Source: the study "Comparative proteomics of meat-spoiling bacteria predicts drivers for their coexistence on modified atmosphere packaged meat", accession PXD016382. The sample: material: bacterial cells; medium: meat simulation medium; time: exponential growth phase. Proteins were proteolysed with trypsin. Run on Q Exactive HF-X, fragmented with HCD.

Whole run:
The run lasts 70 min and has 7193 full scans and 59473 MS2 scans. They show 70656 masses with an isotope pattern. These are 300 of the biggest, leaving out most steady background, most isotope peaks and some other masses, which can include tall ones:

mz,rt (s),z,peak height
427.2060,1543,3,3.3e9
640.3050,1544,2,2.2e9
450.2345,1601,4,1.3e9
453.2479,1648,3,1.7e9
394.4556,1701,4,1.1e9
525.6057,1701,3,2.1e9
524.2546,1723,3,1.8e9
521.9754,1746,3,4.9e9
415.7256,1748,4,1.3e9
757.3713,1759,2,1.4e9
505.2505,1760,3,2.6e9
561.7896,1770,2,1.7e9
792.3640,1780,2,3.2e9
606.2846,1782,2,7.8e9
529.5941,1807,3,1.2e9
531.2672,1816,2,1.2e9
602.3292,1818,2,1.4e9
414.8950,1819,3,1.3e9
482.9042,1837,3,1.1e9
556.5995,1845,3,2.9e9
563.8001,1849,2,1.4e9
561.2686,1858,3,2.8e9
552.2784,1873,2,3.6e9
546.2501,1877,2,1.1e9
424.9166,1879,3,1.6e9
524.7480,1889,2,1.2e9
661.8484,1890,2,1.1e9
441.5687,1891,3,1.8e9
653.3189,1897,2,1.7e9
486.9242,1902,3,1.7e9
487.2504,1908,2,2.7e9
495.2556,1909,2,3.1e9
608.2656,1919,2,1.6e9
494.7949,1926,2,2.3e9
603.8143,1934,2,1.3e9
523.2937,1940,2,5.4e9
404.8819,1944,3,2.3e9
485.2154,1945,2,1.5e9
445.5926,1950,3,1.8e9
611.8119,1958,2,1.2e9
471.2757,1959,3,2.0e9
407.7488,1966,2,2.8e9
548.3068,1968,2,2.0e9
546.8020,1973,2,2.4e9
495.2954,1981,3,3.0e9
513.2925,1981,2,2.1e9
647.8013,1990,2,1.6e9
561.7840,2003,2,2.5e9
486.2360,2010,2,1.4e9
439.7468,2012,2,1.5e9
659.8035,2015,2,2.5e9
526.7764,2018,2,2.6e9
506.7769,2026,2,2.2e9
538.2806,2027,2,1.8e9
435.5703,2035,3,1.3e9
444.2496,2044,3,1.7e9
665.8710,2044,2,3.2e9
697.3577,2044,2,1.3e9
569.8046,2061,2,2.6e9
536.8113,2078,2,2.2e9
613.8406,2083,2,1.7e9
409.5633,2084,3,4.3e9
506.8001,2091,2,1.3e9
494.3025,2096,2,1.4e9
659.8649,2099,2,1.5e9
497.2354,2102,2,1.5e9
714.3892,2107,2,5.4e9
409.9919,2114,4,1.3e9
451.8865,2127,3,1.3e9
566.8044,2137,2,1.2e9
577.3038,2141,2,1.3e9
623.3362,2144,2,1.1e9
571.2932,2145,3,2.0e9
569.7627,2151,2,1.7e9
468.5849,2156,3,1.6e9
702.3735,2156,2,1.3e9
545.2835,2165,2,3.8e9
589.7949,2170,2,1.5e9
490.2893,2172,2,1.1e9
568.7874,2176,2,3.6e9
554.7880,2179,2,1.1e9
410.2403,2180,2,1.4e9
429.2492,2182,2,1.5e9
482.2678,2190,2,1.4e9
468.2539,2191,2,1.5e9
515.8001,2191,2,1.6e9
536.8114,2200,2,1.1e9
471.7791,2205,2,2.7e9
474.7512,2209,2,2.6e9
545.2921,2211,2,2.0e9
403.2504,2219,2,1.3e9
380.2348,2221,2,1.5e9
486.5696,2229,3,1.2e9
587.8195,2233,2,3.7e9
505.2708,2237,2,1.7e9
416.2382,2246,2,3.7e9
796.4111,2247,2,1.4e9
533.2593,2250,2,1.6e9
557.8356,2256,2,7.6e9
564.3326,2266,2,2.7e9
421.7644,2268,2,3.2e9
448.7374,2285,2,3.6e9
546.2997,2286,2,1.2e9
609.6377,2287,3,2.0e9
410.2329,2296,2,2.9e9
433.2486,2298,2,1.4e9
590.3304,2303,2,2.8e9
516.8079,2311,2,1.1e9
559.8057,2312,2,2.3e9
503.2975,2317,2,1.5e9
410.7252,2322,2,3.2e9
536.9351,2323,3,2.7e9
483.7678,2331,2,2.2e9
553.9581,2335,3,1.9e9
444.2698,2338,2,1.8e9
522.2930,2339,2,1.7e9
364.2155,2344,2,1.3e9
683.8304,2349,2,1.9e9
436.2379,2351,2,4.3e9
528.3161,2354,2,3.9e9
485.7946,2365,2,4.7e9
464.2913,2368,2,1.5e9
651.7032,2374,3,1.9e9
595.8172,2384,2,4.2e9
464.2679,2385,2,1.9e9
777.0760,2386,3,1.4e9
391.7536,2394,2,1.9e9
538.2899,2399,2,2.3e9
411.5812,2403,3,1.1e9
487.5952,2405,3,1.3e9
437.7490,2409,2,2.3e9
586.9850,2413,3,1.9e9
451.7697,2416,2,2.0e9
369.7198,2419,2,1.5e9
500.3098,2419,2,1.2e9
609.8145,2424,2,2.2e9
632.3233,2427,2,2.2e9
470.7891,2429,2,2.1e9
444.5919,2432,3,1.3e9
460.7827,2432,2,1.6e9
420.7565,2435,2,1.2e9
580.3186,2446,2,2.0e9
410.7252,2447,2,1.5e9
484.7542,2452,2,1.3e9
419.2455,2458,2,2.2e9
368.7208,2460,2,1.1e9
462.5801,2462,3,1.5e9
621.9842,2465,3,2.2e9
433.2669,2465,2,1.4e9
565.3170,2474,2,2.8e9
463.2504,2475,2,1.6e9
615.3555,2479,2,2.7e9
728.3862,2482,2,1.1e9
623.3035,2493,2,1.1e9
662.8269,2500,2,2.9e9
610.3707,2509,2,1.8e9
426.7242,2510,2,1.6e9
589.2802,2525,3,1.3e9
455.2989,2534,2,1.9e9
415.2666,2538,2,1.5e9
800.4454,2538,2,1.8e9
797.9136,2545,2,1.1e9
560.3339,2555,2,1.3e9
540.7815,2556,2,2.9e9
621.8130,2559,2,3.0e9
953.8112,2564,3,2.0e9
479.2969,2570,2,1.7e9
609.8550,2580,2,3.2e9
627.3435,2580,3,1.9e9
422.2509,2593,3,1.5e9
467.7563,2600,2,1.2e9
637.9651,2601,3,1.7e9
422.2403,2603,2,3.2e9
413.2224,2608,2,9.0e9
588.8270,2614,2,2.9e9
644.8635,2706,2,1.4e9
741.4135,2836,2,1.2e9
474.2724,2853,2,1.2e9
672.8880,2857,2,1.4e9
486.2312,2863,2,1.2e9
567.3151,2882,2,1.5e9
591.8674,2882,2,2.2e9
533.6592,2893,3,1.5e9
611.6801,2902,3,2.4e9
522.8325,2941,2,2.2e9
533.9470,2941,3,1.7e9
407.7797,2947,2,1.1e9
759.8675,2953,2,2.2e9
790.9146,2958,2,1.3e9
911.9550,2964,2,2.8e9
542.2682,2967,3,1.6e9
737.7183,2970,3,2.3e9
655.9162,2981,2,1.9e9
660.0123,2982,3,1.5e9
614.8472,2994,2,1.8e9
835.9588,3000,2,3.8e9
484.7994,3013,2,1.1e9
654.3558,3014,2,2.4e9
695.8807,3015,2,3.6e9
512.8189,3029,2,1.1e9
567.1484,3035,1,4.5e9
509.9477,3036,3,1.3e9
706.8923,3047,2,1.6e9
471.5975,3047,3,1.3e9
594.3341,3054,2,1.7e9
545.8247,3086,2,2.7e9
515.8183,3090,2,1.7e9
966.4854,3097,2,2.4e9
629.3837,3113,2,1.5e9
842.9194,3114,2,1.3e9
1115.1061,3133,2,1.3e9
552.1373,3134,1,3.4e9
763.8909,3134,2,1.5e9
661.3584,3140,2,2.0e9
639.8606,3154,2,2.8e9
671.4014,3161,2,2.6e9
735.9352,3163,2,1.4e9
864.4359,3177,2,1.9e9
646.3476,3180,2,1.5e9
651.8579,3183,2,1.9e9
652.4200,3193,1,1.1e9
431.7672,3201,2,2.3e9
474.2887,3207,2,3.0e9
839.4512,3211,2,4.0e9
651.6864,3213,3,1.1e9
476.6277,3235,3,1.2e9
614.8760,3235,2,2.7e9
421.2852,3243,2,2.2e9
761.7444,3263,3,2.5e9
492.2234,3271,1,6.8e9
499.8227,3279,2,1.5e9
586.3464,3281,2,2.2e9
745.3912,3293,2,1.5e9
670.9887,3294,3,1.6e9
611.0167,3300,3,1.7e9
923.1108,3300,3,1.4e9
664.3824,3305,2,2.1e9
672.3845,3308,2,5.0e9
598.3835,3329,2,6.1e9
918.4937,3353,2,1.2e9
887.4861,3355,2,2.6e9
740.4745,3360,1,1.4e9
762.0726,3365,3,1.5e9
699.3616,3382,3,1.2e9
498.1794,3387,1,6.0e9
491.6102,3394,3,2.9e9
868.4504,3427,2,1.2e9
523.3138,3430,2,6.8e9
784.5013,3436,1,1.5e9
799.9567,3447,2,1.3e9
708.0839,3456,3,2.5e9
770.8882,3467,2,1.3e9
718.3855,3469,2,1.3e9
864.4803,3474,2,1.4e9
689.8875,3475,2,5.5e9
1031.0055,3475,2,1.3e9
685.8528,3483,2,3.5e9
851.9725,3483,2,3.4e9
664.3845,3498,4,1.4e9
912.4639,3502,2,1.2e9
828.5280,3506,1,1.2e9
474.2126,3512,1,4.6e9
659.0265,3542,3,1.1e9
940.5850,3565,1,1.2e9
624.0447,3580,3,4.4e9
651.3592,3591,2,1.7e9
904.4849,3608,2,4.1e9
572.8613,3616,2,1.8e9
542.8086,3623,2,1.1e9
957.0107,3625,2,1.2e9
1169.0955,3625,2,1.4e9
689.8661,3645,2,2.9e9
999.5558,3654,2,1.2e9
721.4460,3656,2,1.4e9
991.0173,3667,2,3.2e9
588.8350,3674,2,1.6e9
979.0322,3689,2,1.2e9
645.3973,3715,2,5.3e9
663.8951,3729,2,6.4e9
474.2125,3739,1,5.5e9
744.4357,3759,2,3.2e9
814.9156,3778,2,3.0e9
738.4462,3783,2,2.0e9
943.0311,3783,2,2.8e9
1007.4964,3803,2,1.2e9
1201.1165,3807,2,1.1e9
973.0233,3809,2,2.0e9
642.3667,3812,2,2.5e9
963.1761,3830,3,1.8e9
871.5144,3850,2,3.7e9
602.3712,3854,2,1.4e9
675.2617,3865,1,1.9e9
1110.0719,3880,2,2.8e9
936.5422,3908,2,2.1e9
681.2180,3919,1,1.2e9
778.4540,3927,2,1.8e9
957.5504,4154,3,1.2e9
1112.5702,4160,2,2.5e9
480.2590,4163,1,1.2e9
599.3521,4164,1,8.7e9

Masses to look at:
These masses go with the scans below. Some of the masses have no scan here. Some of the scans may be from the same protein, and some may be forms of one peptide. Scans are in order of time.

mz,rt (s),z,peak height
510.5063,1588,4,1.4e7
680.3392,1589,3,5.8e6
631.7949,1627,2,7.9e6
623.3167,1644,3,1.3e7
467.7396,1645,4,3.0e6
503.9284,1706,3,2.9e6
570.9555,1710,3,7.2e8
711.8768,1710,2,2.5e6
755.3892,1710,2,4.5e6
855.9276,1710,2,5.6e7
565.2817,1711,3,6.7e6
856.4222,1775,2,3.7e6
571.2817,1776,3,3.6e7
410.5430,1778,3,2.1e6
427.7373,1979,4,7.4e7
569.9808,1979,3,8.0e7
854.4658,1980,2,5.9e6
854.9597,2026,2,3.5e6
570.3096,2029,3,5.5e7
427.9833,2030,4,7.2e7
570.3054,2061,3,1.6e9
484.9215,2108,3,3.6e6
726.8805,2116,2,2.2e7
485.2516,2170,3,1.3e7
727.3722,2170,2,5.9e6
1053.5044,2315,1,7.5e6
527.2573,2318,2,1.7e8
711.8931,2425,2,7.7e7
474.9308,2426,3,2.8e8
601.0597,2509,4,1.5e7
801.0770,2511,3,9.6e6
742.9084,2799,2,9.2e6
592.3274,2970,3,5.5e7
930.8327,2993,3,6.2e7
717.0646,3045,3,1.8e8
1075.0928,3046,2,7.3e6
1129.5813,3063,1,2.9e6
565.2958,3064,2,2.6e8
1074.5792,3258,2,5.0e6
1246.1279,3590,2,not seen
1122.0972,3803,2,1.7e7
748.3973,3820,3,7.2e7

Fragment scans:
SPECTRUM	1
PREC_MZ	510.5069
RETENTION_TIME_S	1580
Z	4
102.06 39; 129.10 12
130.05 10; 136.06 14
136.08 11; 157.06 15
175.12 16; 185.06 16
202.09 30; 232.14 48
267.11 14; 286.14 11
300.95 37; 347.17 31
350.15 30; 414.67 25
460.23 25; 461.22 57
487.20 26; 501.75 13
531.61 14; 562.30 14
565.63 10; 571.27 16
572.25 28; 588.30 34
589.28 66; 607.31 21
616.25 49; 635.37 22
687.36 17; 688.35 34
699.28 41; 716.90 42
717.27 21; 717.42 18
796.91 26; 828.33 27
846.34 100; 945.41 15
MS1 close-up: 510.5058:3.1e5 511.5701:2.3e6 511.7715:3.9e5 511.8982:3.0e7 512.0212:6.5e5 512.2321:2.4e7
Explained peaks: 136.08 [imm. Y], 175.12 [y1], 185.06 [b2-17], 202.09 [b2], 347.17 [y3], 460.23 [y16^4], 531.61 [y13^3], 562.30 [y5], 635.37 [y11^2], 716.90 [y12^2], 796.91 [y13^2]
Peptide candidates: {"SNSGTC(cam)YNQRPIVSKGDR": "90%"}
From: DNA-directed RNA polymerase subunit beta (rpoB, A0AAW8RC42)

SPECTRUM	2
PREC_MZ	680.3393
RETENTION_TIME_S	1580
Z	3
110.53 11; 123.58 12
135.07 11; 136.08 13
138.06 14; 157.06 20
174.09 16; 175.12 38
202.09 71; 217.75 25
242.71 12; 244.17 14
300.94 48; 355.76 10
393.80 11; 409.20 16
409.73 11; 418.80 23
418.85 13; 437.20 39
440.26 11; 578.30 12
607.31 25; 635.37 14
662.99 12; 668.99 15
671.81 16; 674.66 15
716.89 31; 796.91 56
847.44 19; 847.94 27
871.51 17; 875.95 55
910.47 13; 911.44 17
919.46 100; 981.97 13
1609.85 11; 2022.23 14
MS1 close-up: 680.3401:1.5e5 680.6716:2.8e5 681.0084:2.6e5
The same neutral mass as scan 1, at another charge and at about the same time. Shared peaks include that scan's b2, y1, y11^2, y12^2 and y13^2.
Explained peaks: 136.08 [imm. Y], 174.09 [y3^2], 175.12 [y1], 202.09 [b2], 635.37 [y11^2], 674.66 [precursor-17^3], 716.89 [y12^2], 796.91 [y13^2], 847.44 [y14^2], 847.94 [y14^2 13C], 871.51 [y8], 875.95 [y15^2], 910.47 [y16-18^2], 919.46 [y16^2]
Peptide candidates: {"SNSGTC(cam)YNQRPIVSKGDR": "90%"}
From: DNA-directed RNA polymerase subunit beta (rpoB, A0AAW8RC42)

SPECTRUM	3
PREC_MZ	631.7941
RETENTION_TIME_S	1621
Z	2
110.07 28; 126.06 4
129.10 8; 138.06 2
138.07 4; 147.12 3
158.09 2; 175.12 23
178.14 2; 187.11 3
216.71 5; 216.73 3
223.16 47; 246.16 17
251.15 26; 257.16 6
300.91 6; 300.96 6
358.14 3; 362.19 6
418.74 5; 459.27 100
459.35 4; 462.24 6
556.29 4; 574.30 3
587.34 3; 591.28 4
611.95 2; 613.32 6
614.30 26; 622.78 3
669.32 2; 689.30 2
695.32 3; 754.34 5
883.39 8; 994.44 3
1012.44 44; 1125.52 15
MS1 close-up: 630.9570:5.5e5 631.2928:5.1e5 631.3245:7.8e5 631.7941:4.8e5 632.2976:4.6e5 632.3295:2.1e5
Explained peaks: 110.07 [imm. H], 158.09 [y1-17], 175.12 [y1], 223.16 [a2], 246.16 [y2], 251.15 [b2], 362.19 [b3-18], 462.24 [y4], 591.28 [y5], 622.78 [precursor-18^2], 754.34 [y6], 883.39 [y7], 994.44 [y8-18], 1012.44 [y8], 1125.52 [y9]
Peptide candidates: {"HIEEYESEAR": "99%"}
From: DNA-directed RNA polymerase subunit beta (rpoB, A0AAW8RC42)

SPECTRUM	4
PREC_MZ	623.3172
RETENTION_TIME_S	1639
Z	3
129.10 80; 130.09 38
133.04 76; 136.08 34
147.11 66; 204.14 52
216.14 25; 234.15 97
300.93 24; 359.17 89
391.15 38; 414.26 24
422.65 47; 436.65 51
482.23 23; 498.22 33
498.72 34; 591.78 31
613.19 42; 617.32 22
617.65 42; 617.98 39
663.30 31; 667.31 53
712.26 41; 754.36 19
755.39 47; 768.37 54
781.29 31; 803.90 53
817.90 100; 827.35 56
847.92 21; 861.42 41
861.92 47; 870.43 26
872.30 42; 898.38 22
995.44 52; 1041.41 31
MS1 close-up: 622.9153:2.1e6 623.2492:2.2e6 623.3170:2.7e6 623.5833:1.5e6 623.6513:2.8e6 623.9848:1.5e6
Explained peaks: 129.10 [y1-18], 130.09 [y1-17], 133.04 [imm. C(cam)], 136.08 [imm. Y], 147.11 [y1], 216.14 [y2-18], 234.15 [y2], 359.17 [b3], 414.26 [y7^2], 663.30 [b11^2], 755.39 [y13^2], 768.37 [b13^2], 803.90 [y14-18^2], 817.90 [b14^2], 861.42 [b15^2], 861.92 [b15^2 13C]
Peptide candidates: {"RSN(deam)SGTC(cam)YNQRPIVSK": "85%"}
From: DNA-directed RNA polymerase subunit beta (rpoB, A0AAW8RC42)

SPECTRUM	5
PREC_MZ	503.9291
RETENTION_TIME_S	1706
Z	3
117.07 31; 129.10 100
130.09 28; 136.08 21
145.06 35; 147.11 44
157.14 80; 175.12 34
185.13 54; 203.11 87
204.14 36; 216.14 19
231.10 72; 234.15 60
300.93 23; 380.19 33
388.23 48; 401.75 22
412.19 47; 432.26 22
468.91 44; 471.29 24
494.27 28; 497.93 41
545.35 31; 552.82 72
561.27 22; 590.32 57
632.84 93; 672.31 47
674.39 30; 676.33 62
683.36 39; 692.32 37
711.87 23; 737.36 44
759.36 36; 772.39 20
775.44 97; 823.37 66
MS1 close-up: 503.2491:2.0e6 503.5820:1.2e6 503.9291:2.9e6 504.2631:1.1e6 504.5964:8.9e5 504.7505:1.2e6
Explained peaks: 117.07 [a2], 129.10 [y1-18], 130.09 [y1-17], 136.08 [imm. Y], 145.06 [b2], 147.11 [y1], 216.14 [y2-18], 234.15 [y2], 471.29 [y8^2], 497.93 [precursor-18^3], 552.82 [y9^2], 632.84 [y10^2], 683.36 [y11^2], 711.87 [y12^2]
Peptide candidates: {"SGTC(cam)YNQRPIVSK": "99%"}
From: DNA-directed RNA polymerase subunit beta (rpoB, A0AAW8RC42)

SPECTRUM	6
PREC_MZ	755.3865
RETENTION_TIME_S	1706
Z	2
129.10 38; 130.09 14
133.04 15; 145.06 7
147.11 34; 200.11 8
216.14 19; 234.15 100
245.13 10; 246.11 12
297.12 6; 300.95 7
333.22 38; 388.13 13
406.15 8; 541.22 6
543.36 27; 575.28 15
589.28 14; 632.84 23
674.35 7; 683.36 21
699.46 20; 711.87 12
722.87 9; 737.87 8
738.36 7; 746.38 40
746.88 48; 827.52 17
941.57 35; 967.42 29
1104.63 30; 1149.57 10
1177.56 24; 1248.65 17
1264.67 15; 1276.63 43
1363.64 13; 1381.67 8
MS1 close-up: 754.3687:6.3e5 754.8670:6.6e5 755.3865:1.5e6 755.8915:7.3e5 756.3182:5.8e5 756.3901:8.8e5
Same neutral mass as scan 5, in a different charge state and at about the same time. Recurring here: that scan's b2, y1, y2, y10^2, y11^2 and y12^2.
Explained peaks: 129.10 [y1-18], 130.09 [y1-17], 133.04 [imm. C(cam)], 145.06 [b2], 147.11 [y1], 216.14 [y2-18], 234.15 [y2], 246.11 [b3], 333.22 [y3], 388.13 [b4-18], 406.15 [b4], 543.36 [y5], 589.28 [b10^2], 632.84 [y10^2], 674.35 [y11-18^2], 683.36 [y11^2], 699.46 [y6], 711.87 [y12^2], 746.38 [precursor-18^2], 746.88 [precursor-17^2], 827.52 [y7], 941.57 [y8], 967.42 [b8], 1104.63 [y9], 1149.57 [a10], 1177.56 [b10], 1264.67 [y10], 1276.63 [b11]
Peptide candidates: {"SGTC(cam)YNQRPIVSK": "99%"}
From: DNA-directed RNA polymerase subunit beta (rpoB, A0AAW8RC42)

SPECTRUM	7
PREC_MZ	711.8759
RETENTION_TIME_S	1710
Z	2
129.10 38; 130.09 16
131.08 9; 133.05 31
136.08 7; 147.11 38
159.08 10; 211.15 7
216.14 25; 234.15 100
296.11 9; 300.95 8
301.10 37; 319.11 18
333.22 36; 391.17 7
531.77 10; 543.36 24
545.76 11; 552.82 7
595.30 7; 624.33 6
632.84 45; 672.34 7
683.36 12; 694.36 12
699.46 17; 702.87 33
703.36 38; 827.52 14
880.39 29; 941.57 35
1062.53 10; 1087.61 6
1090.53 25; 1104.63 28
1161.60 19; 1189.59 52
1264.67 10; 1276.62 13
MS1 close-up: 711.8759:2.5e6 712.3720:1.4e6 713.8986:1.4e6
Relative to scan 6, this peptide measures about 87.02 Da lighter. The two peak together, so the shorter may have broken off the longer in the ion source. The peaks in common include that scan's y5, y6, y7, y8, y9, y10, y10^2 and y11^2. Moved by the same mass, divided by the ion's charge: scan 6's b8 to 880.39 (b7 here), b10 to 1090.53 (b9 here), b10^2 to 545.76 (b9^2 here), b11 to 1189.59 (b10 here).
Explained peaks: 129.10 [y1-18], 130.09 [y1-17], 131.08 [a2], 133.05 [imm. C(cam)], 136.08 [imm. Y], 147.11 [y1], 159.08 [b2], 211.15 [internal-PI], 216.14 [y2-18], 234.15 [y2], 301.10 [b3-18], 319.11 [b3], 333.22 [y3], 543.36 [y5], 545.76 [b9^2], 552.82 [y9^2], 595.30 [b10^2], 624.33 [y10-17^2], 632.84 [y10^2], 683.36 [y11^2], 699.46 [y6], 702.87 [precursor-18^2], 703.36 [precursor-17^2], 827.52 [y7], 880.39 [b7], 941.57 [y8], 1062.53 [a9], 1087.61 [y9-17], 1090.53 [b9], 1104.63 [y9], 1161.60 [a10], 1189.59 [b10], 1264.67 [y10], 1276.62 [b11]
Peptide candidates: {"GTC(cam)YNQRPIVSK": "99%"}
From: DNA-directed RNA polymerase subunit beta (rpoB, A0AAW8RC42)

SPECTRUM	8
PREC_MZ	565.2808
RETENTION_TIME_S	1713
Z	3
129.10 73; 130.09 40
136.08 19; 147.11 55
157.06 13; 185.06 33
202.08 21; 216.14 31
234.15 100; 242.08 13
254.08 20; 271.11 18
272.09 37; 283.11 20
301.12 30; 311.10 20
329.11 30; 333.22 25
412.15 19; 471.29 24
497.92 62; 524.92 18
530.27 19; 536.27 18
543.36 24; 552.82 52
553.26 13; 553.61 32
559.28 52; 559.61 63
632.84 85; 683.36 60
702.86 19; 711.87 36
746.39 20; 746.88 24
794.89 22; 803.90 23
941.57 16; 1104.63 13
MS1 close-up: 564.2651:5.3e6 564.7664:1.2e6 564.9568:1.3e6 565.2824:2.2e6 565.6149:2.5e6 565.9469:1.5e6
Explained peaks: no assignments
Peptide candidates: no reliable match

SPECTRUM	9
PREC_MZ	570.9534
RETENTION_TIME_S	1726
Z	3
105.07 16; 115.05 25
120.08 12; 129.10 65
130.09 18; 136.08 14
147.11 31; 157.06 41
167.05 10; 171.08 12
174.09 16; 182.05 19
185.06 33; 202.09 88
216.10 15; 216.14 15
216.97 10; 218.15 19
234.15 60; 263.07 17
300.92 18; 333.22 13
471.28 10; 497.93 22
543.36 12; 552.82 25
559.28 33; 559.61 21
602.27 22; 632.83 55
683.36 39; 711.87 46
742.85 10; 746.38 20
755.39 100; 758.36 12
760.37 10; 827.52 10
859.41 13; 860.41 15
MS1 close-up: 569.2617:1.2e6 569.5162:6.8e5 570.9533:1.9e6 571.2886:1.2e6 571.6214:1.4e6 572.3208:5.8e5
Relative to scan 5, this peptide measures about 201.07 Da heavier. Shared peaks include that scan's y1, y2, y8^2, y9^2, y10^2, y11^2 and y12^2.
Explained peaks: 129.10 [y1-18], 130.09 [y1-17], 136.08 [imm. Y], 147.11 [y1], 174.09 [a2], 185.06 [b2-17], 202.09 [b2], 216.14 [y2-18], 234.15 [y2], 333.22 [y3], 471.28 [y8^2], 543.36 [y5], 552.82 [y9^2], 632.83 [y10^2], 683.36 [y11^2], 711.87 [y12^2], 746.38 [y13-18^2], 755.39 [y13^2], 827.52 [y7]
Peptide candidates: {"SNSGTC(cam)YNQRPIVSK": "99%"}
From: DNA-directed RNA polymerase subunit beta (rpoB, A0AAW8RC42)

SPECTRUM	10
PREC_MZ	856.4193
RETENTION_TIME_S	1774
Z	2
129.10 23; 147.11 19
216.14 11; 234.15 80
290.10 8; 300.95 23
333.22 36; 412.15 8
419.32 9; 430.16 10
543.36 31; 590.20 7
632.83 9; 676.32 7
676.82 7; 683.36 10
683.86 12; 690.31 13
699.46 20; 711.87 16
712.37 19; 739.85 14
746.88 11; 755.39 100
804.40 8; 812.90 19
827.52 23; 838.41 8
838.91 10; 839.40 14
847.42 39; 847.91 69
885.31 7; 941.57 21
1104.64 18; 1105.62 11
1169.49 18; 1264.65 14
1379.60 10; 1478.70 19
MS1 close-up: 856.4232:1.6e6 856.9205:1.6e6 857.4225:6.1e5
Against scan 9, the neutral mass is about 0.99 Da heavier. The peaks in common include that scan's y2, y3, y5, y7, y10^2, y11^2, y12^2 and y13^2.
Explained peaks: 129.10 [y1-18], 147.11 [y1], 216.14 [y2-18], 234.15 [y2], 290.10 [b3], 333.22 [y3], 430.16 [b5-18], 543.36 [y5], 590.20 [b6-18], 632.83 [y10^2], 683.36 [y11^2], 683.86 [y11^2 13C], 690.31 [b12^2], 699.46 [y6], 711.87 [y12^2], 712.37 [y12^2 13C], 739.85 [b13^2], 746.88 [y13-17^2], 755.39 [y13^2], 804.40 [y14-17^2], 812.90 [y14^2], 827.52 [y7], 847.42 [precursor-18^2], 847.91 [precursor-17^2], 885.31 [b8], 941.57 [y8], 1104.64 [y9], 1169.49 [b10], 1264.65 [y10], 1379.60 [b12], 1478.70 [b13]
Peptide candidates: {"SN(deam)SGTC(cam)YNQRPIVSK": "99%"}
From: DNA-directed RNA polymerase subunit beta (rpoB, A0AAW8RC42)

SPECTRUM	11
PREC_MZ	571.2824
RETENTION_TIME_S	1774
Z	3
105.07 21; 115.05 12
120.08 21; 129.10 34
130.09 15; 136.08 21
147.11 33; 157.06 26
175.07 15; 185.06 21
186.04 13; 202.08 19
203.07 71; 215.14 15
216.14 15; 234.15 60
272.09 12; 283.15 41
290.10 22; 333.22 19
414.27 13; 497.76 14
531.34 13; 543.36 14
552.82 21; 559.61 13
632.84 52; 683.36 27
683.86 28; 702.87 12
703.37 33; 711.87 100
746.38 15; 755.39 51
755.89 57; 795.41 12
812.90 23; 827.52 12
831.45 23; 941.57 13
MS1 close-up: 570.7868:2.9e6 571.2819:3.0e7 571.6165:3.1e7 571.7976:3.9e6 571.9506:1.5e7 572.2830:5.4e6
Same neutral mass as scan 10, in a different charge state and at about the same time. Shared peaks include that scan's y5, y7, y8, y10^2, y11^2, y12^2, y13^2 and y14^2.
Explained peaks: 129.10 [y1-18], 130.09 [y1-17], 136.08 [imm. Y], 147.11 [y1], 175.07 [a2], 185.06 [b2-18], 186.04 [b2-17], 203.07 [b2], 215.14 [y4-17^2], 216.14 [y2-18], 234.15 [y2], 272.09 [b3-18], 290.10 [b3], 333.22 [y3], 414.27 [y7^2], 543.36 [y5], 552.82 [y9^2], 632.84 [y10^2], 683.36 [y11^2], 683.86 [y11^2 13C], 702.87 [y12-18^2], 711.87 [y12^2], 746.38 [y13-18^2], 755.39 [y13^2], 755.89 [y13^2 13C], 812.90 [y14^2], 827.52 [y7], 941.57 [y8]
Peptide candidates: {"SN(deam)SGTC(cam)YNQRPIVSK": "95%"}
From: DNA-directed RNA polymerase subunit beta (rpoB, A0AAW8RC42)

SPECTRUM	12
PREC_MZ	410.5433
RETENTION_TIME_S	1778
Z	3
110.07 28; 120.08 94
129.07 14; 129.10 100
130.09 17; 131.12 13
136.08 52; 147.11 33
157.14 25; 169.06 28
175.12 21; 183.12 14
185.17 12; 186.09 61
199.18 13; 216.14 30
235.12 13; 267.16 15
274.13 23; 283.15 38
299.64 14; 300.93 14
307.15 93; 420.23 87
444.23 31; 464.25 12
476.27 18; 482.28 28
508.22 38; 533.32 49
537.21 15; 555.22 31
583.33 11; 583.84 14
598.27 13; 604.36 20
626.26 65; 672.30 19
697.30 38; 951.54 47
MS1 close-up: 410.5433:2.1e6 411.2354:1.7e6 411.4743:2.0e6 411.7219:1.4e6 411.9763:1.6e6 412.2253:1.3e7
Explained peaks: 110.07 [imm. H], 129.10 [y1-18], 130.09 [y1-17], 147.11 [y1], 267.16 [y4^2], 307.15 [y2], 420.23 [y3], 533.32 [y4], 537.21 [b6-18], 555.22 [b6], 598.27 [a7], 604.36 [y5], 626.26 [b7], 697.30 [b8]
Peptide candidates: {"SAHDSGAALIC(cam)K": "99%"}
From: DNA-directed RNA polymerase subunit beta (rpoB, A0AAW8RC42)

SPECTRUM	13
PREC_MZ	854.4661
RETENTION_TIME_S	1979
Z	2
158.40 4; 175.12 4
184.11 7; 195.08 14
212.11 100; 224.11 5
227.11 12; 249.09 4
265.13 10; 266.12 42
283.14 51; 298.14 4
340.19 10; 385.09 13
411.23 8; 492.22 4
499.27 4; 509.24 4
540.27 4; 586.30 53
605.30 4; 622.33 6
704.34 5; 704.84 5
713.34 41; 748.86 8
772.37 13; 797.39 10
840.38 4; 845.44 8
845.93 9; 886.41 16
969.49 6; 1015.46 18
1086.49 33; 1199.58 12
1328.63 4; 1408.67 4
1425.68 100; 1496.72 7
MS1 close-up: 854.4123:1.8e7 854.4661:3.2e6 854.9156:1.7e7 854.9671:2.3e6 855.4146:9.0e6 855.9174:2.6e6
Explained peaks: 499.27 [b4], 540.27 [b10-18^2], 845.44 [precursor-18^2], 845.93 [precursor-17^2], 969.49 [b9]
Peptide candidates: {"VRQDNGALDKYSITK": "60%"}
From: DNA-directed RNA polymerase subunit beta (rpoB, A0AAW8RC42), if the peptide is right

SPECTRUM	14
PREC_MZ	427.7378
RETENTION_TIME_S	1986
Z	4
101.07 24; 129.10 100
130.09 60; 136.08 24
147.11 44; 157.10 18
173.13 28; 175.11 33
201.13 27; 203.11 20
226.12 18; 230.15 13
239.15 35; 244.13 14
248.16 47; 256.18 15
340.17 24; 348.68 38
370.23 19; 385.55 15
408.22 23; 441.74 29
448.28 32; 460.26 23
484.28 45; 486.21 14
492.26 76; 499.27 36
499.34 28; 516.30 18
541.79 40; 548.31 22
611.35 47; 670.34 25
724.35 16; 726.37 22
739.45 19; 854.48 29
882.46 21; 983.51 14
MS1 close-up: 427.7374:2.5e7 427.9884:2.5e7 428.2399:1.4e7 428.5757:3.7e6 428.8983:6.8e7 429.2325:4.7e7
Explained peaks: 101.07 [imm. Q], 129.10 [y1-18], 130.09 [y1-17], 136.08 [imm. Y], 147.11 [y1], 173.13 [internal-SI-28], 201.13 [internal-SI], 230.15 [y2-18], 239.15 [b2-17], 244.13 [internal-DK], 248.16 [y2], 256.18 [b2], 370.23 [y6^2], 448.28 [y4], 484.28 [y8^2], 499.27 [b4], 548.31 [y10^2], 611.35 [y5], 670.34 [b6], 724.35 [b7-17], 739.45 [y6], 854.48 [y7]
Peptide candidates: {"VRQDNGALDKYSITK": "99%"}
From: DNA-directed RNA polymerase subunit beta (rpoB, A0AAW8RC42)

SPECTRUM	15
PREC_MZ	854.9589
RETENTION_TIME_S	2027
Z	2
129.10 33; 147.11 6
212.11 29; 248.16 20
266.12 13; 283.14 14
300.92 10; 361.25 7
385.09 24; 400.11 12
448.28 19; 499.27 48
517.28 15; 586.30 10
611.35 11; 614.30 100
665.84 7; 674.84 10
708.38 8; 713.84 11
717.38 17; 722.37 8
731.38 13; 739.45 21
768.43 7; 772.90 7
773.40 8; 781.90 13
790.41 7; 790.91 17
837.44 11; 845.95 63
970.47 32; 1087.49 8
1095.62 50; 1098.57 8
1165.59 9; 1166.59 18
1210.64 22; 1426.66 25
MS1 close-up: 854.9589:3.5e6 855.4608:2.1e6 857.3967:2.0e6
Against scan 14, this peptide measures about 0.98 Da heavier. Recurring here: scan 14's b4, y1, y2, y4, y5 and y6.
Explained peaks: 129.10 [y1-18], 147.11 [y1], 248.16 [y2], 361.25 [y3], 448.28 [y4], 499.27 [b4], 586.30 [a5], 611.35 [y5], 614.30 [b5], 665.84 [b12-18^2], 674.84 [b12^2], 722.37 [b13-18^2], 731.38 [b13^2], 739.45 [y6], 772.90 [b14-18^2], 773.40 [b14-17^2], 781.90 [b14^2], 837.44 [y7-17], 845.95 [precursor-18^2], 970.47 [b9], 1095.62 [y10], 1098.57 [b10], 1210.64 [y11]
Peptide candidates: {"VRQDN(deam)GALDKYSITK": "99%"}
From: DNA-directed RNA polymerase subunit beta (rpoB, A0AAW8RC42)

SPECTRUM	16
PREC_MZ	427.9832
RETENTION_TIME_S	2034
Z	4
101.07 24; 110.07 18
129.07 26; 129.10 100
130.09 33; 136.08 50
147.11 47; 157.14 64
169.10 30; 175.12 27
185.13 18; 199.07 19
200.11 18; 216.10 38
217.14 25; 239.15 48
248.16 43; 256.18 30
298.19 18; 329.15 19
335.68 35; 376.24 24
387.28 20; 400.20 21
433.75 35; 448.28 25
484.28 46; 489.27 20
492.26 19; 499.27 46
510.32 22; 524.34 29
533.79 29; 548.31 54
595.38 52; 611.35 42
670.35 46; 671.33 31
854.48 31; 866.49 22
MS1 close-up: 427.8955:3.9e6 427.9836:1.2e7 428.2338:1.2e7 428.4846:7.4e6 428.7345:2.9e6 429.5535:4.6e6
Same neutral mass as scan 15, in a different charge state and at about the same time. The peaks in common include scan 15's b4, y1, y2, y4 and y5.
Explained peaks: 101.07 [imm. Q], 129.10 [y1-18], 130.09 [y1-17], 136.08 [imm. Y], 147.11 [y1], 239.15 [b2-17], 248.16 [y2], 256.18 [b2], 400.20 [internal-RQD], 448.28 [y4], 484.28 [y8^2], 499.27 [b4], 548.31 [y10^2], 611.35 [y5], 854.48 [y7]
Peptide candidates: {"VRQDN(deam)GALDKYSITK": "98%"}
From: DNA-directed RNA polymerase subunit beta (rpoB, A0AAW8RC42)

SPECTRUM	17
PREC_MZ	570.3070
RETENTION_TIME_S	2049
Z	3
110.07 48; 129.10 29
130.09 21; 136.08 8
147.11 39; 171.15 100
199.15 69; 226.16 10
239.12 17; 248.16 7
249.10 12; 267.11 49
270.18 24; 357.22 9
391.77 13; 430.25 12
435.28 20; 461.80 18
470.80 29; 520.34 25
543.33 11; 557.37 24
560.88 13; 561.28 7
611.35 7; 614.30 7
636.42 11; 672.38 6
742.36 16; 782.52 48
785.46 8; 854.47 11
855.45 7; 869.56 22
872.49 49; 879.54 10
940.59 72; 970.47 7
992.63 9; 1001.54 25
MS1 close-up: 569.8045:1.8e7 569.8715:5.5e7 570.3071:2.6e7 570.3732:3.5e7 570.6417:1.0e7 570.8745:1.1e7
Same neutral mass as scan 15, at another charge and at about the same time. The peaks in common include scan 15's b5, b9, y1, y2 and y5.
Explained peaks: 129.10 [y1-18], 130.09 [y1-17], 136.08 [imm. Y], 147.11 [y1], 248.16 [y2], 611.35 [y5], 614.30 [b5], 742.36 [b7], 854.47 [y7], 970.47 [b9]
Peptide candidates: {"VRQDN(deam)GALDKYSITK": "85%"}
From: DNA-directed RNA polymerase subunit beta (rpoB, A0AAW8RC42)

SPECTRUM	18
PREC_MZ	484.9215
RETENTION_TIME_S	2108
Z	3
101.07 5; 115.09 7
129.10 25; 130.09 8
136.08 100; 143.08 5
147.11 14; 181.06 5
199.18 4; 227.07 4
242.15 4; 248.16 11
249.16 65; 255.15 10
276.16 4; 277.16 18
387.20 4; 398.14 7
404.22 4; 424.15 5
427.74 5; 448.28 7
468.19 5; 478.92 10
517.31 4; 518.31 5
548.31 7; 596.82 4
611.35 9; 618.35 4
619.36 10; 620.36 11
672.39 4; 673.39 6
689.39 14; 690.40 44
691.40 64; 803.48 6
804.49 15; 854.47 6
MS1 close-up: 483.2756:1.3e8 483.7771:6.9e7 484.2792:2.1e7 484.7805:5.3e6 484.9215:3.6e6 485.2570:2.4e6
Compared with scan 14, the neutral mass is about 255.18 Da lighter. Shared peaks include scan 14's y1, y2, y4, y5, y7 and y10^2.
Explained peaks: 101.07 [a1], 129.10 [y1-18], 130.09 [y1-17], 136.08 [imm. Y], 147.11 [y1], 227.07 [b2-17], 242.15 [internal-GAL], 248.16 [y2], 398.14 [b4-17], 427.74 [y7^2], 448.28 [y4], 468.19 [b5-18], 478.92 [precursor-18^3], 548.31 [y10^2], 596.82 [y11-17^2], 611.35 [y5], 854.47 [y7]
Peptide candidates: {"QDNGALDKYSITK": "99%"}
From: DNA-directed RNA polymerase subunit beta (rpoB, A0AAW8RC42)

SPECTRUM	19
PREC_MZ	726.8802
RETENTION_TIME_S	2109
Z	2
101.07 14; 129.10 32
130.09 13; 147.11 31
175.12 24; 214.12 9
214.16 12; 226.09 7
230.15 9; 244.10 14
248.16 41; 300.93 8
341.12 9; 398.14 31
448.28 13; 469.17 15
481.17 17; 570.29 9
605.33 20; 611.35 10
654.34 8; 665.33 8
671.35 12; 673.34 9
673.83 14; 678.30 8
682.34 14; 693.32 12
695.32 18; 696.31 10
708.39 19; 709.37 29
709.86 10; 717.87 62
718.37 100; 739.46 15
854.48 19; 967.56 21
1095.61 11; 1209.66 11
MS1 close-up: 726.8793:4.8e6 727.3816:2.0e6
The same neutral mass as scan 18, at another charge and at about the same time. Shared peaks include that scan's y1, y2, y4, y5 and y7.
Explained peaks: 101.07 [a1], 129.10 [y1-18], 130.09 [y1-17], 147.11 [y1], 226.09 [b2-18], 230.15 [y2-18], 244.10 [b2], 248.16 [y2], 341.12 [b3-17], 398.14 [b4-17], 448.28 [y4], 469.17 [b5-17], 605.33 [y11^2], 611.35 [y5], 654.34 [y12-17^2], 696.31 [b7-18], 717.87 [precursor-18^2], 718.37 [precursor-17^2], 854.48 [y7], 967.56 [y8], 1095.61 [y10], 1209.66 [y11]
Peptide candidates: {"QDNGALDKYSITK": "99%"}
From: DNA-directed RNA polymerase subunit beta (rpoB, A0AAW8RC42)

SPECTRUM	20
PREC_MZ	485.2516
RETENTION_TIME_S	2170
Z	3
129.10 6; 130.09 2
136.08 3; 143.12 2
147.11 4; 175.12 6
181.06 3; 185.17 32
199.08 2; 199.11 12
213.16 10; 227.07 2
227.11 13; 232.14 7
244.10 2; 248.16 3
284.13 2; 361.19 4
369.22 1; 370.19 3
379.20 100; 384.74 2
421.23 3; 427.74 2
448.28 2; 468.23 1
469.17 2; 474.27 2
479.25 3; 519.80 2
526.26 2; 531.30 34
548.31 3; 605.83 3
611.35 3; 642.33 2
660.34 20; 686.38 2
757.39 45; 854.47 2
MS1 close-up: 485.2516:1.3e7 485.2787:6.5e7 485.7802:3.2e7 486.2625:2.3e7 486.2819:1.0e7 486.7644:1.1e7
Relative to scan 19, the neutral mass is about 0.99 Da heavier. Recurring here: that scan's b2, y1, y2, y4, y5 and y7. Moved by the same mass, divided by the ion's charge: scan 19's y11^2 to 605.83.
Explained peaks: 129.10 [y1-18], 130.09 [y1-17], 136.08 [imm. Y], 147.11 [y1], 227.07 [b2-17], 244.10 [b2], 248.16 [y2], 427.74 [y7^2], 448.28 [y4], 469.17 [b5-18], 479.25 [precursor-18^3], 519.80 [y9^2], 548.31 [y10^2], 605.83 [y11^2], 611.35 [y5], 854.47 [y7]
Peptide candidates: {"QDN(deam)GALDKYSITK": "90%"}
From: DNA-directed RNA polymerase subunit beta (rpoB, A0AAW8RC42)

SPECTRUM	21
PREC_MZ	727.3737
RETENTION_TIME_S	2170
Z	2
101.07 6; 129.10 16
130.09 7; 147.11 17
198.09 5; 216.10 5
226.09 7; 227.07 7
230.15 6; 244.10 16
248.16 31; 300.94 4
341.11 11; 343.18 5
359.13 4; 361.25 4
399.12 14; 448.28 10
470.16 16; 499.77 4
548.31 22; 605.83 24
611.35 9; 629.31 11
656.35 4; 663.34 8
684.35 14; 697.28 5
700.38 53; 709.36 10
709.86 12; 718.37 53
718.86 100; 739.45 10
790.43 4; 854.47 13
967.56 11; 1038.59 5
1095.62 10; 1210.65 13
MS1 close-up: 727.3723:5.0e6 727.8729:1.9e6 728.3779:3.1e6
Same neutral mass as scan 20, in a different charge state and at about the same time. Shared peaks include scan 20's b2, y1, y2, y4, y5, y7, y10^2 and y11^2.
Explained peaks: 101.07 [a1], 129.10 [y1-18], 130.09 [y1-17], 147.11 [y1], 216.10 [a2], 226.09 [b2-18], 227.07 [b2-17], 230.15 [y2-18], 244.10 [b2], 248.16 [y2], 341.11 [b3-18], 359.13 [b3], 361.25 [y3], 399.12 [b4-17], 448.28 [y4], 470.16 [b5-17], 548.31 [y10^2], 605.83 [y11^2], 611.35 [y5], 663.34 [y12^2], 718.37 [precursor-18^2], 718.86 [precursor-17^2], 739.45 [y6], 854.47 [y7], 967.56 [y8], 1038.59 [y9], 1095.62 [y10], 1210.65 [y11]
Peptide candidates: {"QDN(deam)GALDKYSITK": "99%"}
From: DNA-directed RNA polymerase subunit beta (rpoB, A0AAW8RC42)

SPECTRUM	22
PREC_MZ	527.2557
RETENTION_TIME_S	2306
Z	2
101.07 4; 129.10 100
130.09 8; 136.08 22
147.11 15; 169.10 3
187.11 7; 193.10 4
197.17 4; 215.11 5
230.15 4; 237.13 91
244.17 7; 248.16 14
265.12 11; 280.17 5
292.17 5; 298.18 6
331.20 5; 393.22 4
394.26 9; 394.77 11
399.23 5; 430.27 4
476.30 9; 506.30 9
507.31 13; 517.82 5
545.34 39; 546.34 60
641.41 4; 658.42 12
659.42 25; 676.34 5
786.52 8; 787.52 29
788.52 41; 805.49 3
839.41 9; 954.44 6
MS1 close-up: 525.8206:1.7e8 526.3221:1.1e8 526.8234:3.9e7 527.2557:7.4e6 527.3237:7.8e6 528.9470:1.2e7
Explained peaks: 129.10 [y1-18], 130.09 [y1-17], 136.08 [imm. Y], 147.11 [y1], 187.11 [a2], 215.11 [b2], 244.17 [y2], 331.20 [y3], 430.27 [y4], 676.34 [y6], 839.41 [y7], 954.44 [y8]
Peptide candidates: {"VDYMDVSPK": "90%"}
From: DNA-directed RNA polymerase subunit beta (rpoB, A0AAW8RC42)
Likely co-fragmented peptide: TYKIPSLTK (2+), giving 248.16 [y2], 265.12 [b2], 393.22 [b3], 506.30 [b4], 545.34 [y5], 658.42 [y6], 786.52 [y7]

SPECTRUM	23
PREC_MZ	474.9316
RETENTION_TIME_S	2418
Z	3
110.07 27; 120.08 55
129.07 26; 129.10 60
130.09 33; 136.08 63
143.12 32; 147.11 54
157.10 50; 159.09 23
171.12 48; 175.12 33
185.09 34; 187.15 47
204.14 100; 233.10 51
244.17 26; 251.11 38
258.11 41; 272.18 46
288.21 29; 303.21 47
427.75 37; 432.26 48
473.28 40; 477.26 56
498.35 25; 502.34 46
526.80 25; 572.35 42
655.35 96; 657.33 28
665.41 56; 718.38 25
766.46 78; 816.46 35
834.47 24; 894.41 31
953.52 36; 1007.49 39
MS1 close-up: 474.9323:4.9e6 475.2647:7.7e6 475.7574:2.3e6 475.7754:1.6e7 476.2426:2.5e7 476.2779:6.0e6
Explained peaks: 110.07 [imm. H], 129.10 [y1-18], 130.09 [y1-17], 143.12 [a2], 147.11 [y1], 171.12 [b2], 204.14 [y2], 258.11 [internal-GAE], 303.21 [y3], 477.26 [y9^2], 526.80 [y10^2], 655.35 [y13^2], 816.46 [y8], 894.41 [b9], 953.52 [y9], 1007.49 [b10]
Peptide candidates: {"IGAEVHDGDLLVGK": "99%"}
From: DNA-directed RNA polymerase subunit beta (rpoB, A0AAW8RC42)

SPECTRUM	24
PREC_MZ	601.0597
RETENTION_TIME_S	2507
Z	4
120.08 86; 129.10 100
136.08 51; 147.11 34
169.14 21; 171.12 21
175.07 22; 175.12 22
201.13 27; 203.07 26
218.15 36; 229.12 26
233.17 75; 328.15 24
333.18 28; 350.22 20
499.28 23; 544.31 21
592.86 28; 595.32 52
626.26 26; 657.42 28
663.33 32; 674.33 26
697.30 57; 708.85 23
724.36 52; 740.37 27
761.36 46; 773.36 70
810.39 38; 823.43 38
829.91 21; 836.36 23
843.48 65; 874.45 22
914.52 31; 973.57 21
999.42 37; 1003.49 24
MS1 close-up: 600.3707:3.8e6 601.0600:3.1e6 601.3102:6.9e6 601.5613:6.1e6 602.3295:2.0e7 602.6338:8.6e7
Compared with scan 12, this peptide measures about 1171.60 Da heavier. The peaks in common include scan 12's b7, b8 and y1.
Explained peaks: 129.10 [y1-18], 136.08 [imm. Y], 147.11 [y1], 201.13 [y2-17], 218.15 [y2], 333.18 [y3], 595.32 [y5], 626.26 [b7], 663.33 [b13^2], 697.30 [b8], 724.36 [y6], 740.37 [b15^2], 810.39 [b9], 823.43 [y7]
Peptide candidates: {"SAHDSGAALIC(cam)KNPGVVEYVDAK": "99%"}
From: DNA-directed RNA polymerase subunit beta (rpoB, A0AAW8RC42)

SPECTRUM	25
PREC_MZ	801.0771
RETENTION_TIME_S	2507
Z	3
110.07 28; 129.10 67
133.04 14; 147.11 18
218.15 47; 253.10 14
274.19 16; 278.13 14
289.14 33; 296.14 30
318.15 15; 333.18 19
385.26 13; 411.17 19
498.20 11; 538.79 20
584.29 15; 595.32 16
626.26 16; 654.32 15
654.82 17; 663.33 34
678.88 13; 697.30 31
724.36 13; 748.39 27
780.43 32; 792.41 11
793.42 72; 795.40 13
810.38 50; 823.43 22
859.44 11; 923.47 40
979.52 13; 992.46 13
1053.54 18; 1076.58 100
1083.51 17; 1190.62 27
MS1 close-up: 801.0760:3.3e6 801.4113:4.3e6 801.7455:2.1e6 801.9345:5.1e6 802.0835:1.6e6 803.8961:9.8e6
The same neutral mass as scan 24, at another charge and at about the same time. Shared peaks include scan 24's b9, b13^2, y1, y2, y3, y5, y6 and y7.
Explained peaks: 110.07 [imm. H], 129.10 [y1-18], 133.04 [imm. C(cam)], 147.11 [y1], 218.15 [y2], 253.10 [internal-HD], 278.13 [b3-18], 289.14 [internal-C(cam)K], 296.14 [b3], 333.18 [y3], 411.17 [b4], 498.20 [b5], 538.79 [y10^2], 595.32 [y5], 626.26 [b7], 654.32 [b13-18^2], 654.82 [b13-17^2], 663.33 [b13^2], 697.30 [b8], 724.36 [y6], 748.39 [y21^3], 795.40 [precursor-17^3], 810.38 [b9], 823.43 [y7], 923.47 [b10], 979.52 [y9], 1053.54 [y20^2], 1076.58 [y10], 1083.51 [b11], 1190.62 [y11]
Peptide candidates: {"SAHDSGAALIC(cam)KNPGVVEYVDAK": "99%"}
From: DNA-directed RNA polymerase subunit beta (rpoB, A0AAW8RC42)

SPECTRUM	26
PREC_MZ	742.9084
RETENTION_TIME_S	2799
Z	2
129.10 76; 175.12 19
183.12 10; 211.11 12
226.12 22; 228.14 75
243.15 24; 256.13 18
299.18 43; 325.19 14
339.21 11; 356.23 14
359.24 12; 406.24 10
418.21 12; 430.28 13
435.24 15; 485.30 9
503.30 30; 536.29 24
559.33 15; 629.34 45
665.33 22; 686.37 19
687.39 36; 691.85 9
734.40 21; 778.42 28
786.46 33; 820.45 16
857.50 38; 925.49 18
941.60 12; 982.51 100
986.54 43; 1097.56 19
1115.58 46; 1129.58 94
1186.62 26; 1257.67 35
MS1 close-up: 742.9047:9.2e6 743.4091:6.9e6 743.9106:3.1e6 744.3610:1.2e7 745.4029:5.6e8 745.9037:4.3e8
Explained peaks: 175.12 [y1], 211.11 [b2-17], 228.14 [b2], 243.15 [internal-NK], 339.21 [b3-17], 356.23 [b3], 418.21 [y3-17], 435.24 [y3], 485.30 [b4-18], 503.30 [b4], 536.29 [y4], 629.34 [y10^2], 665.33 [y5], 686.37 [y11^2], 734.40 [precursor-17^2], 778.42 [y6], 925.49 [y7], 982.51 [y8], 1129.58 [y9], 1257.67 [y10]
Peptide candidates: {"INKFGFIETPYR": "99%"}
From: DNA-directed RNA polymerase subunit beta (rpoB, A0AAW8RC42)
Likely co-fragmented peptide: LNAAEEAVQEAAIR (2+), giving 299.18 [b3], 359.24 [y3], 430.28 [y4], 559.33 [y5], 687.39 [y6], 786.46 [y7], 857.50 [y8], 986.54 [y9], 1115.58 [y10], 1186.62 [y11]

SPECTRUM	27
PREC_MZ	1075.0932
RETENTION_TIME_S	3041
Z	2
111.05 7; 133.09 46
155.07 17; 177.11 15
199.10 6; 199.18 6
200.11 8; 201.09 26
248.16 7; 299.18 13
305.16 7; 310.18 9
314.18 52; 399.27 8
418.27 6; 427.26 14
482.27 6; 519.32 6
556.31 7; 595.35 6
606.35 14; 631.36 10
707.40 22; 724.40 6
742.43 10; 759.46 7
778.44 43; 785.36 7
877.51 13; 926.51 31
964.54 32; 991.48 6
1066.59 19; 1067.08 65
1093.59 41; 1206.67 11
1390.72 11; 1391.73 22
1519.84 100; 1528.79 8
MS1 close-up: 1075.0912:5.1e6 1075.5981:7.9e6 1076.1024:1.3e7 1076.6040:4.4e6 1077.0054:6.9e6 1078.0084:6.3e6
Explained peaks: 200.11 [b2], 299.18 [b3], 310.18 [y2], 759.46 [b7], 785.36 [y7], 1390.72 [y13]
Peptide candidates: {"QAVPLIHPQAPLVGTGMEYK": "90%"}
From: DNA-directed RNA polymerase subunit beta (rpoB, A0AAW8RC42)

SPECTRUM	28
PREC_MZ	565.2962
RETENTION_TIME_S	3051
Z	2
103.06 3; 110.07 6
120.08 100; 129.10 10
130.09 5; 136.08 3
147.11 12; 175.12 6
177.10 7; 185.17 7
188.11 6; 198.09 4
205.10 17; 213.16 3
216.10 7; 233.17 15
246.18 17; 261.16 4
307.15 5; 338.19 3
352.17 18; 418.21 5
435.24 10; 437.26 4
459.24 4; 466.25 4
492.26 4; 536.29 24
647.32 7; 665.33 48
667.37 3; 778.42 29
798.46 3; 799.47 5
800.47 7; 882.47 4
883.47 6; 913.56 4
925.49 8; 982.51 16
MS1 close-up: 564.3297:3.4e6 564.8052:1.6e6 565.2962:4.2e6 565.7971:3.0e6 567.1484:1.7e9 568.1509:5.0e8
Against scan 26, this peptide measures about 355.22 Da lighter. Shared peaks include scan 26's y1, y3, y4, y5, y6, y7 and y8.
Explained peaks: 120.08 [imm. F], 136.08 [imm. Y], 175.12 [y1], 177.10 [a2], 205.10 [b2], 233.17 [internal-FI-28], 261.16 [internal-FI], 338.19 [y2], 352.17 [b3], 418.21 [y3-17], 435.24 [y3], 536.29 [y4], 647.32 [y5-18], 665.33 [y5], 778.42 [y6], 925.49 [y7], 982.51 [y8]
Peptide candidates: {"FGFIETPYR": "99%"}
From: DNA-directed RNA polymerase subunit beta (rpoB, A0AAW8RC42)

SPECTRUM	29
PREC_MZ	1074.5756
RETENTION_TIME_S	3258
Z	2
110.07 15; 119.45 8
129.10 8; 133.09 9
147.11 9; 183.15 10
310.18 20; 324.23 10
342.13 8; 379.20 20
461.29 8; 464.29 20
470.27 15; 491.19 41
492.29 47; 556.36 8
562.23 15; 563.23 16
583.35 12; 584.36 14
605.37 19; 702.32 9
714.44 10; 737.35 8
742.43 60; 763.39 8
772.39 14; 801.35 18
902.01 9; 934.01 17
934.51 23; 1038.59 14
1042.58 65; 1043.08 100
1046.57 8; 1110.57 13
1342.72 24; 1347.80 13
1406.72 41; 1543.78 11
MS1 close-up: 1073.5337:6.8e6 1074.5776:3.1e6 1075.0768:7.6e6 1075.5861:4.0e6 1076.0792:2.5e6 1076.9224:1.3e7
Explained peaks: 110.07 [imm. H], 129.10 [y1-18], 147.11 [y1], 310.18 [y2], 324.23 [internal-PLI], 379.20 [b4], 461.29 [internal-PLIH], 464.29 [a5], 492.29 [b5], 605.37 [b6], 714.44 [a7], 737.35 [y7-64], 742.43 [b7], 763.39 [y14-18^2], 772.39 [y14^2], 801.35 [y7], 902.01 [y17-64^2], 934.01 [y17^2], 934.51 [y17^2 13C], 1038.59 [b10], 1042.58 [precursor-64^2], 1043.08 [precursor-64^2 13C], 1046.57 [y10-64], 1110.57 [y10], 1342.72 [y13-64], 1347.80 [b13], 1406.72 [y13], 1543.78 [y14]
Peptide candidates: {"(pyro)-QAVPLIHPQAPLVGTGM(ox)EYK": "90%"}
From: DNA-directed RNA polymerase subunit beta (rpoB, A0AAW8RC42)

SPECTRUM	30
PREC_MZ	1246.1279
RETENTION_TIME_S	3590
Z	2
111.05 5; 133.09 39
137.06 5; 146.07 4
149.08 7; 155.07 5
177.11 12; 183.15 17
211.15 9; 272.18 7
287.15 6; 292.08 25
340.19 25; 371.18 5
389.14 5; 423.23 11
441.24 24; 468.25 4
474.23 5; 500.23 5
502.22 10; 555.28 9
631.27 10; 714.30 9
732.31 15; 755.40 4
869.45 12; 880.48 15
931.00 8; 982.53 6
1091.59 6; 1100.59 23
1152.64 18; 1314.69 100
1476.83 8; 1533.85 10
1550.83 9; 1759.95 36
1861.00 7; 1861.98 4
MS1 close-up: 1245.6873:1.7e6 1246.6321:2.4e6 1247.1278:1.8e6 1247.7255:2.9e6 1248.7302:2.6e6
Explained peaks: 183.15 [internal-PI-28], 211.15 [internal-PI], 292.08 [b2], 340.19 [internal-PIE], 371.18 [internal-C(cam)PI], 389.14 [b3], 441.24 [internal-PIET], 468.25 [y4], 474.23 [a4], 500.23 [internal-C(cam)PIE], 502.22 [b4], 555.28 [y5], 631.27 [b5], 714.30 [b6-18], 732.31 [b6], 755.40 [y7], 869.45 [y8], 880.48 [y17^2], 931.00 [y18^2], 982.53 [y9], 1091.59 [y21-18^2], 1100.59 [y21^2], 1152.64 [y11], 1476.83 [y14], 1533.85 [y15], 1759.95 [y17], 1861.00 [y18]
Peptide candidates: {"MC(cam)PIETPEGPNIGLINSLSSYAK": "99%"}
From: DNA-directed RNA polymerase subunit beta (rpoB, A0AAW8RC42)

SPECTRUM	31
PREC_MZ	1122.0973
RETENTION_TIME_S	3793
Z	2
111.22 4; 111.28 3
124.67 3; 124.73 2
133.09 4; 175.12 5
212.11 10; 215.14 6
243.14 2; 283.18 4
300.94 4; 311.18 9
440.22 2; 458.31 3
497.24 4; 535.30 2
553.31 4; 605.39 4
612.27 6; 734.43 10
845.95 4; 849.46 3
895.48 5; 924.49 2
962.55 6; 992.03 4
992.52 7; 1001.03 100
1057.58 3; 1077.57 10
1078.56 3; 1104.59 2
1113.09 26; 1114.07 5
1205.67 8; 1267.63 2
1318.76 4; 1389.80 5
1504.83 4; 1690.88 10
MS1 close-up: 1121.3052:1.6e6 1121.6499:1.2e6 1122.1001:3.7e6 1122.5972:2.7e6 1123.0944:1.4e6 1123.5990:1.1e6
Explained peaks: 175.12 [y1], 212.11 [internal-PN], 215.14 [a2], 243.14 [b2], 311.18 [internal-PNV], 458.31 [y4], 497.24 [internal-PNVGE], 535.30 [b5-18], 553.31 [b5], 605.39 [y5], 612.27 [internal-PNVGED], 734.43 [y6], 845.95 [y15^2], 849.46 [y7], 895.48 [y16^2], 962.55 [y8], 992.03 [y18-18^2], 992.52 [y18-17^2], 1001.03 [y18^2], 1057.58 [y19^2], 1077.57 [y9], 1113.09 [precursor-18^2], 1205.67 [y10], 1318.76 [y11], 1389.80 [y12], 1504.83 [y13], 1690.88 [y15]
Peptide candidates: {"EIPNVGEDALKDLDEFGIIR": "99%"}
From: DNA-directed RNA polymerase subunit beta (rpoB, A0AAW8RC42)

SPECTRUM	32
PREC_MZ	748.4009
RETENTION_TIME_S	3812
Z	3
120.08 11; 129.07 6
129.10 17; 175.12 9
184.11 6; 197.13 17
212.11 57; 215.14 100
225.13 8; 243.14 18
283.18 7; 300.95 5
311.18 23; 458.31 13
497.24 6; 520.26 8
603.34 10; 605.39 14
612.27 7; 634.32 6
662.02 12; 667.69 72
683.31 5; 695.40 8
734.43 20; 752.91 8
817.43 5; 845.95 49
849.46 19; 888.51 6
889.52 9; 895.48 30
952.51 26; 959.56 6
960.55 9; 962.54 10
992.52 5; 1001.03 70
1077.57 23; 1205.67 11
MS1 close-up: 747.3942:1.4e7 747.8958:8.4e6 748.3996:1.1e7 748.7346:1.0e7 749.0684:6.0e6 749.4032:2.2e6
The same neutral mass as scan 31, in a different charge state and at about the same time. The peaks in common include scan 31's y6, y7, y8, y9, y10, y15^2, y16^2 and y18^2.
Explained peaks: 120.08 [imm. F], 175.12 [y1], 184.11 [internal-PN-28], 212.11 [internal-PN], 215.14 [a2], 225.13 [b2-18], 243.14 [b2], 311.18 [internal-PNV], 458.31 [y4], 497.24 [internal-PNVGE], 603.34 [y10^2], 605.39 [y5], 612.27 [internal-PNVGED], 667.69 [y18^3], 695.40 [y12^2], 734.43 [y6], 752.91 [y13^2], 817.43 [y14^2], 845.95 [y15^2], 849.46 [y7], 895.48 [y16^2], 952.51 [y17^2], 962.54 [y8], 992.52 [y18-17^2], 1001.03 [y18^2], 1077.57 [y9], 1205.67 [y10]
Peptide candidates: {"EIPNVGEDALKDLDEFGIIR": "99%"}
From: DNA-directed RNA polymerase subunit beta (rpoB, A0AAW8RC42)

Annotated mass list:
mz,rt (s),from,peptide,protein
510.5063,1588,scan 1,SNSGTC(cam)YNQRPIVSKGDR,rpoB
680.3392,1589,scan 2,SNSGTC(cam)YNQRPIVSKGDR,rpoB
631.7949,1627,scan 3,HIEEYESEAR,rpoB
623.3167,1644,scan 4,RSN(deam)SGTC(cam)YNQRPIVSK,rpoB
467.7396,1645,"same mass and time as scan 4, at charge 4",RSN(deam)SGTC(cam)YNQRPIVSK,rpoB
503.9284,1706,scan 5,SGTC(cam)YNQRPIVSK,rpoB
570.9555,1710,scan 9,SNSGTC(cam)YNQRPIVSK,rpoB
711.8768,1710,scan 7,GTC(cam)YNQRPIVSK,rpoB
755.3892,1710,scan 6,SGTC(cam)YNQRPIVSK,rpoB
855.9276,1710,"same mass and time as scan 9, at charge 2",SNSGTC(cam)YNQRPIVSK,rpoB
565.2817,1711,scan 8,unknown,-
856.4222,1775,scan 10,SN(deam)SGTC(cam)YNQRPIVSK,rpoB
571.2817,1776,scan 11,SN(deam)SGTC(cam)YNQRPIVSK,rpoB
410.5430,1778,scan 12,SAHDSGAALIC(cam)K,rpoB
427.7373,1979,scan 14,VRQDNGALDKYSITK,rpoB
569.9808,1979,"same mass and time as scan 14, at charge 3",VRQDNGALDKYSITK,rpoB
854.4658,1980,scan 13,VRQDNGALDKYSITK (uncertain),"rpoB, if the peptide is right"
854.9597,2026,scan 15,VRQDN(deam)GALDKYSITK,rpoB
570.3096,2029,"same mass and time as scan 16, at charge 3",VRQDN(deam)GALDKYSITK,rpoB
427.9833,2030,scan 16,VRQDN(deam)GALDKYSITK,rpoB
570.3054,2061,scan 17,VRQDN(deam)GALDKYSITK,rpoB
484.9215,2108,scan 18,QDNGALDKYSITK,rpoB
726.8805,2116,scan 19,QDNGALDKYSITK,rpoB
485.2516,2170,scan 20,QDN(deam)GALDKYSITK,rpoB
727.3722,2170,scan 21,QDN(deam)GALDKYSITK,rpoB
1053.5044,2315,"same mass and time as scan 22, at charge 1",VDYMDVSPK,rpoB
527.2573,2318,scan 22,VDYMDVSPK,rpoB
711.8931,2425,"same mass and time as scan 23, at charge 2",IGAEVHDGDLLVGK,rpoB
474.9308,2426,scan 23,IGAEVHDGDLLVGK,rpoB
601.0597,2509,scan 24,SAHDSGAALIC(cam)KNPGVVEYVDAK,rpoB
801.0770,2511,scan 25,SAHDSGAALIC(cam)KNPGVVEYVDAK,rpoB
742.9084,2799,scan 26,INKFGFIETPYR,rpoB
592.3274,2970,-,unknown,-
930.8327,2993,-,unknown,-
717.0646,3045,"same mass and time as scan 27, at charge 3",QAVPLIHPQAPLVGTGMEYK,rpoB
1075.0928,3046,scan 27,QAVPLIHPQAPLVGTGMEYK,rpoB
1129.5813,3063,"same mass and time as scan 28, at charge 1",FGFIETPYR,rpoB
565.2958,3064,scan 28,FGFIETPYR,rpoB
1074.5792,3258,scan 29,(pyro)-QAVPLIHPQAPLVGTGM(ox)EYK,rpoB
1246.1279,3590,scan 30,MC(cam)PIETPEGPNIGLINSLSSYAK,rpoB
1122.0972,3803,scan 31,EIPNVGEDALKDLDEFGIIR,rpoB
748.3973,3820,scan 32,EIPNVGEDALKDLDEFGIIR,rpoB

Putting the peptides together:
- Scans 1, 2, 3, 4, 5, 6, 7, 9, 10, 11, 12, 14, 15, 16, 17, 18, 19, 20, 21, 22, 23, 24, 25, 26, 27, 28, 29, 30, 31 and 32: 17 peptides of DNA-directed RNA polymerase subunit beta (rpoB, A0AAW8RC42). These scans cover residues 521-555, 615-623, 653-695, 699-713, 716-734, 790-799 and 811-844 of its 1194 residues. Scan 13 may belong here too.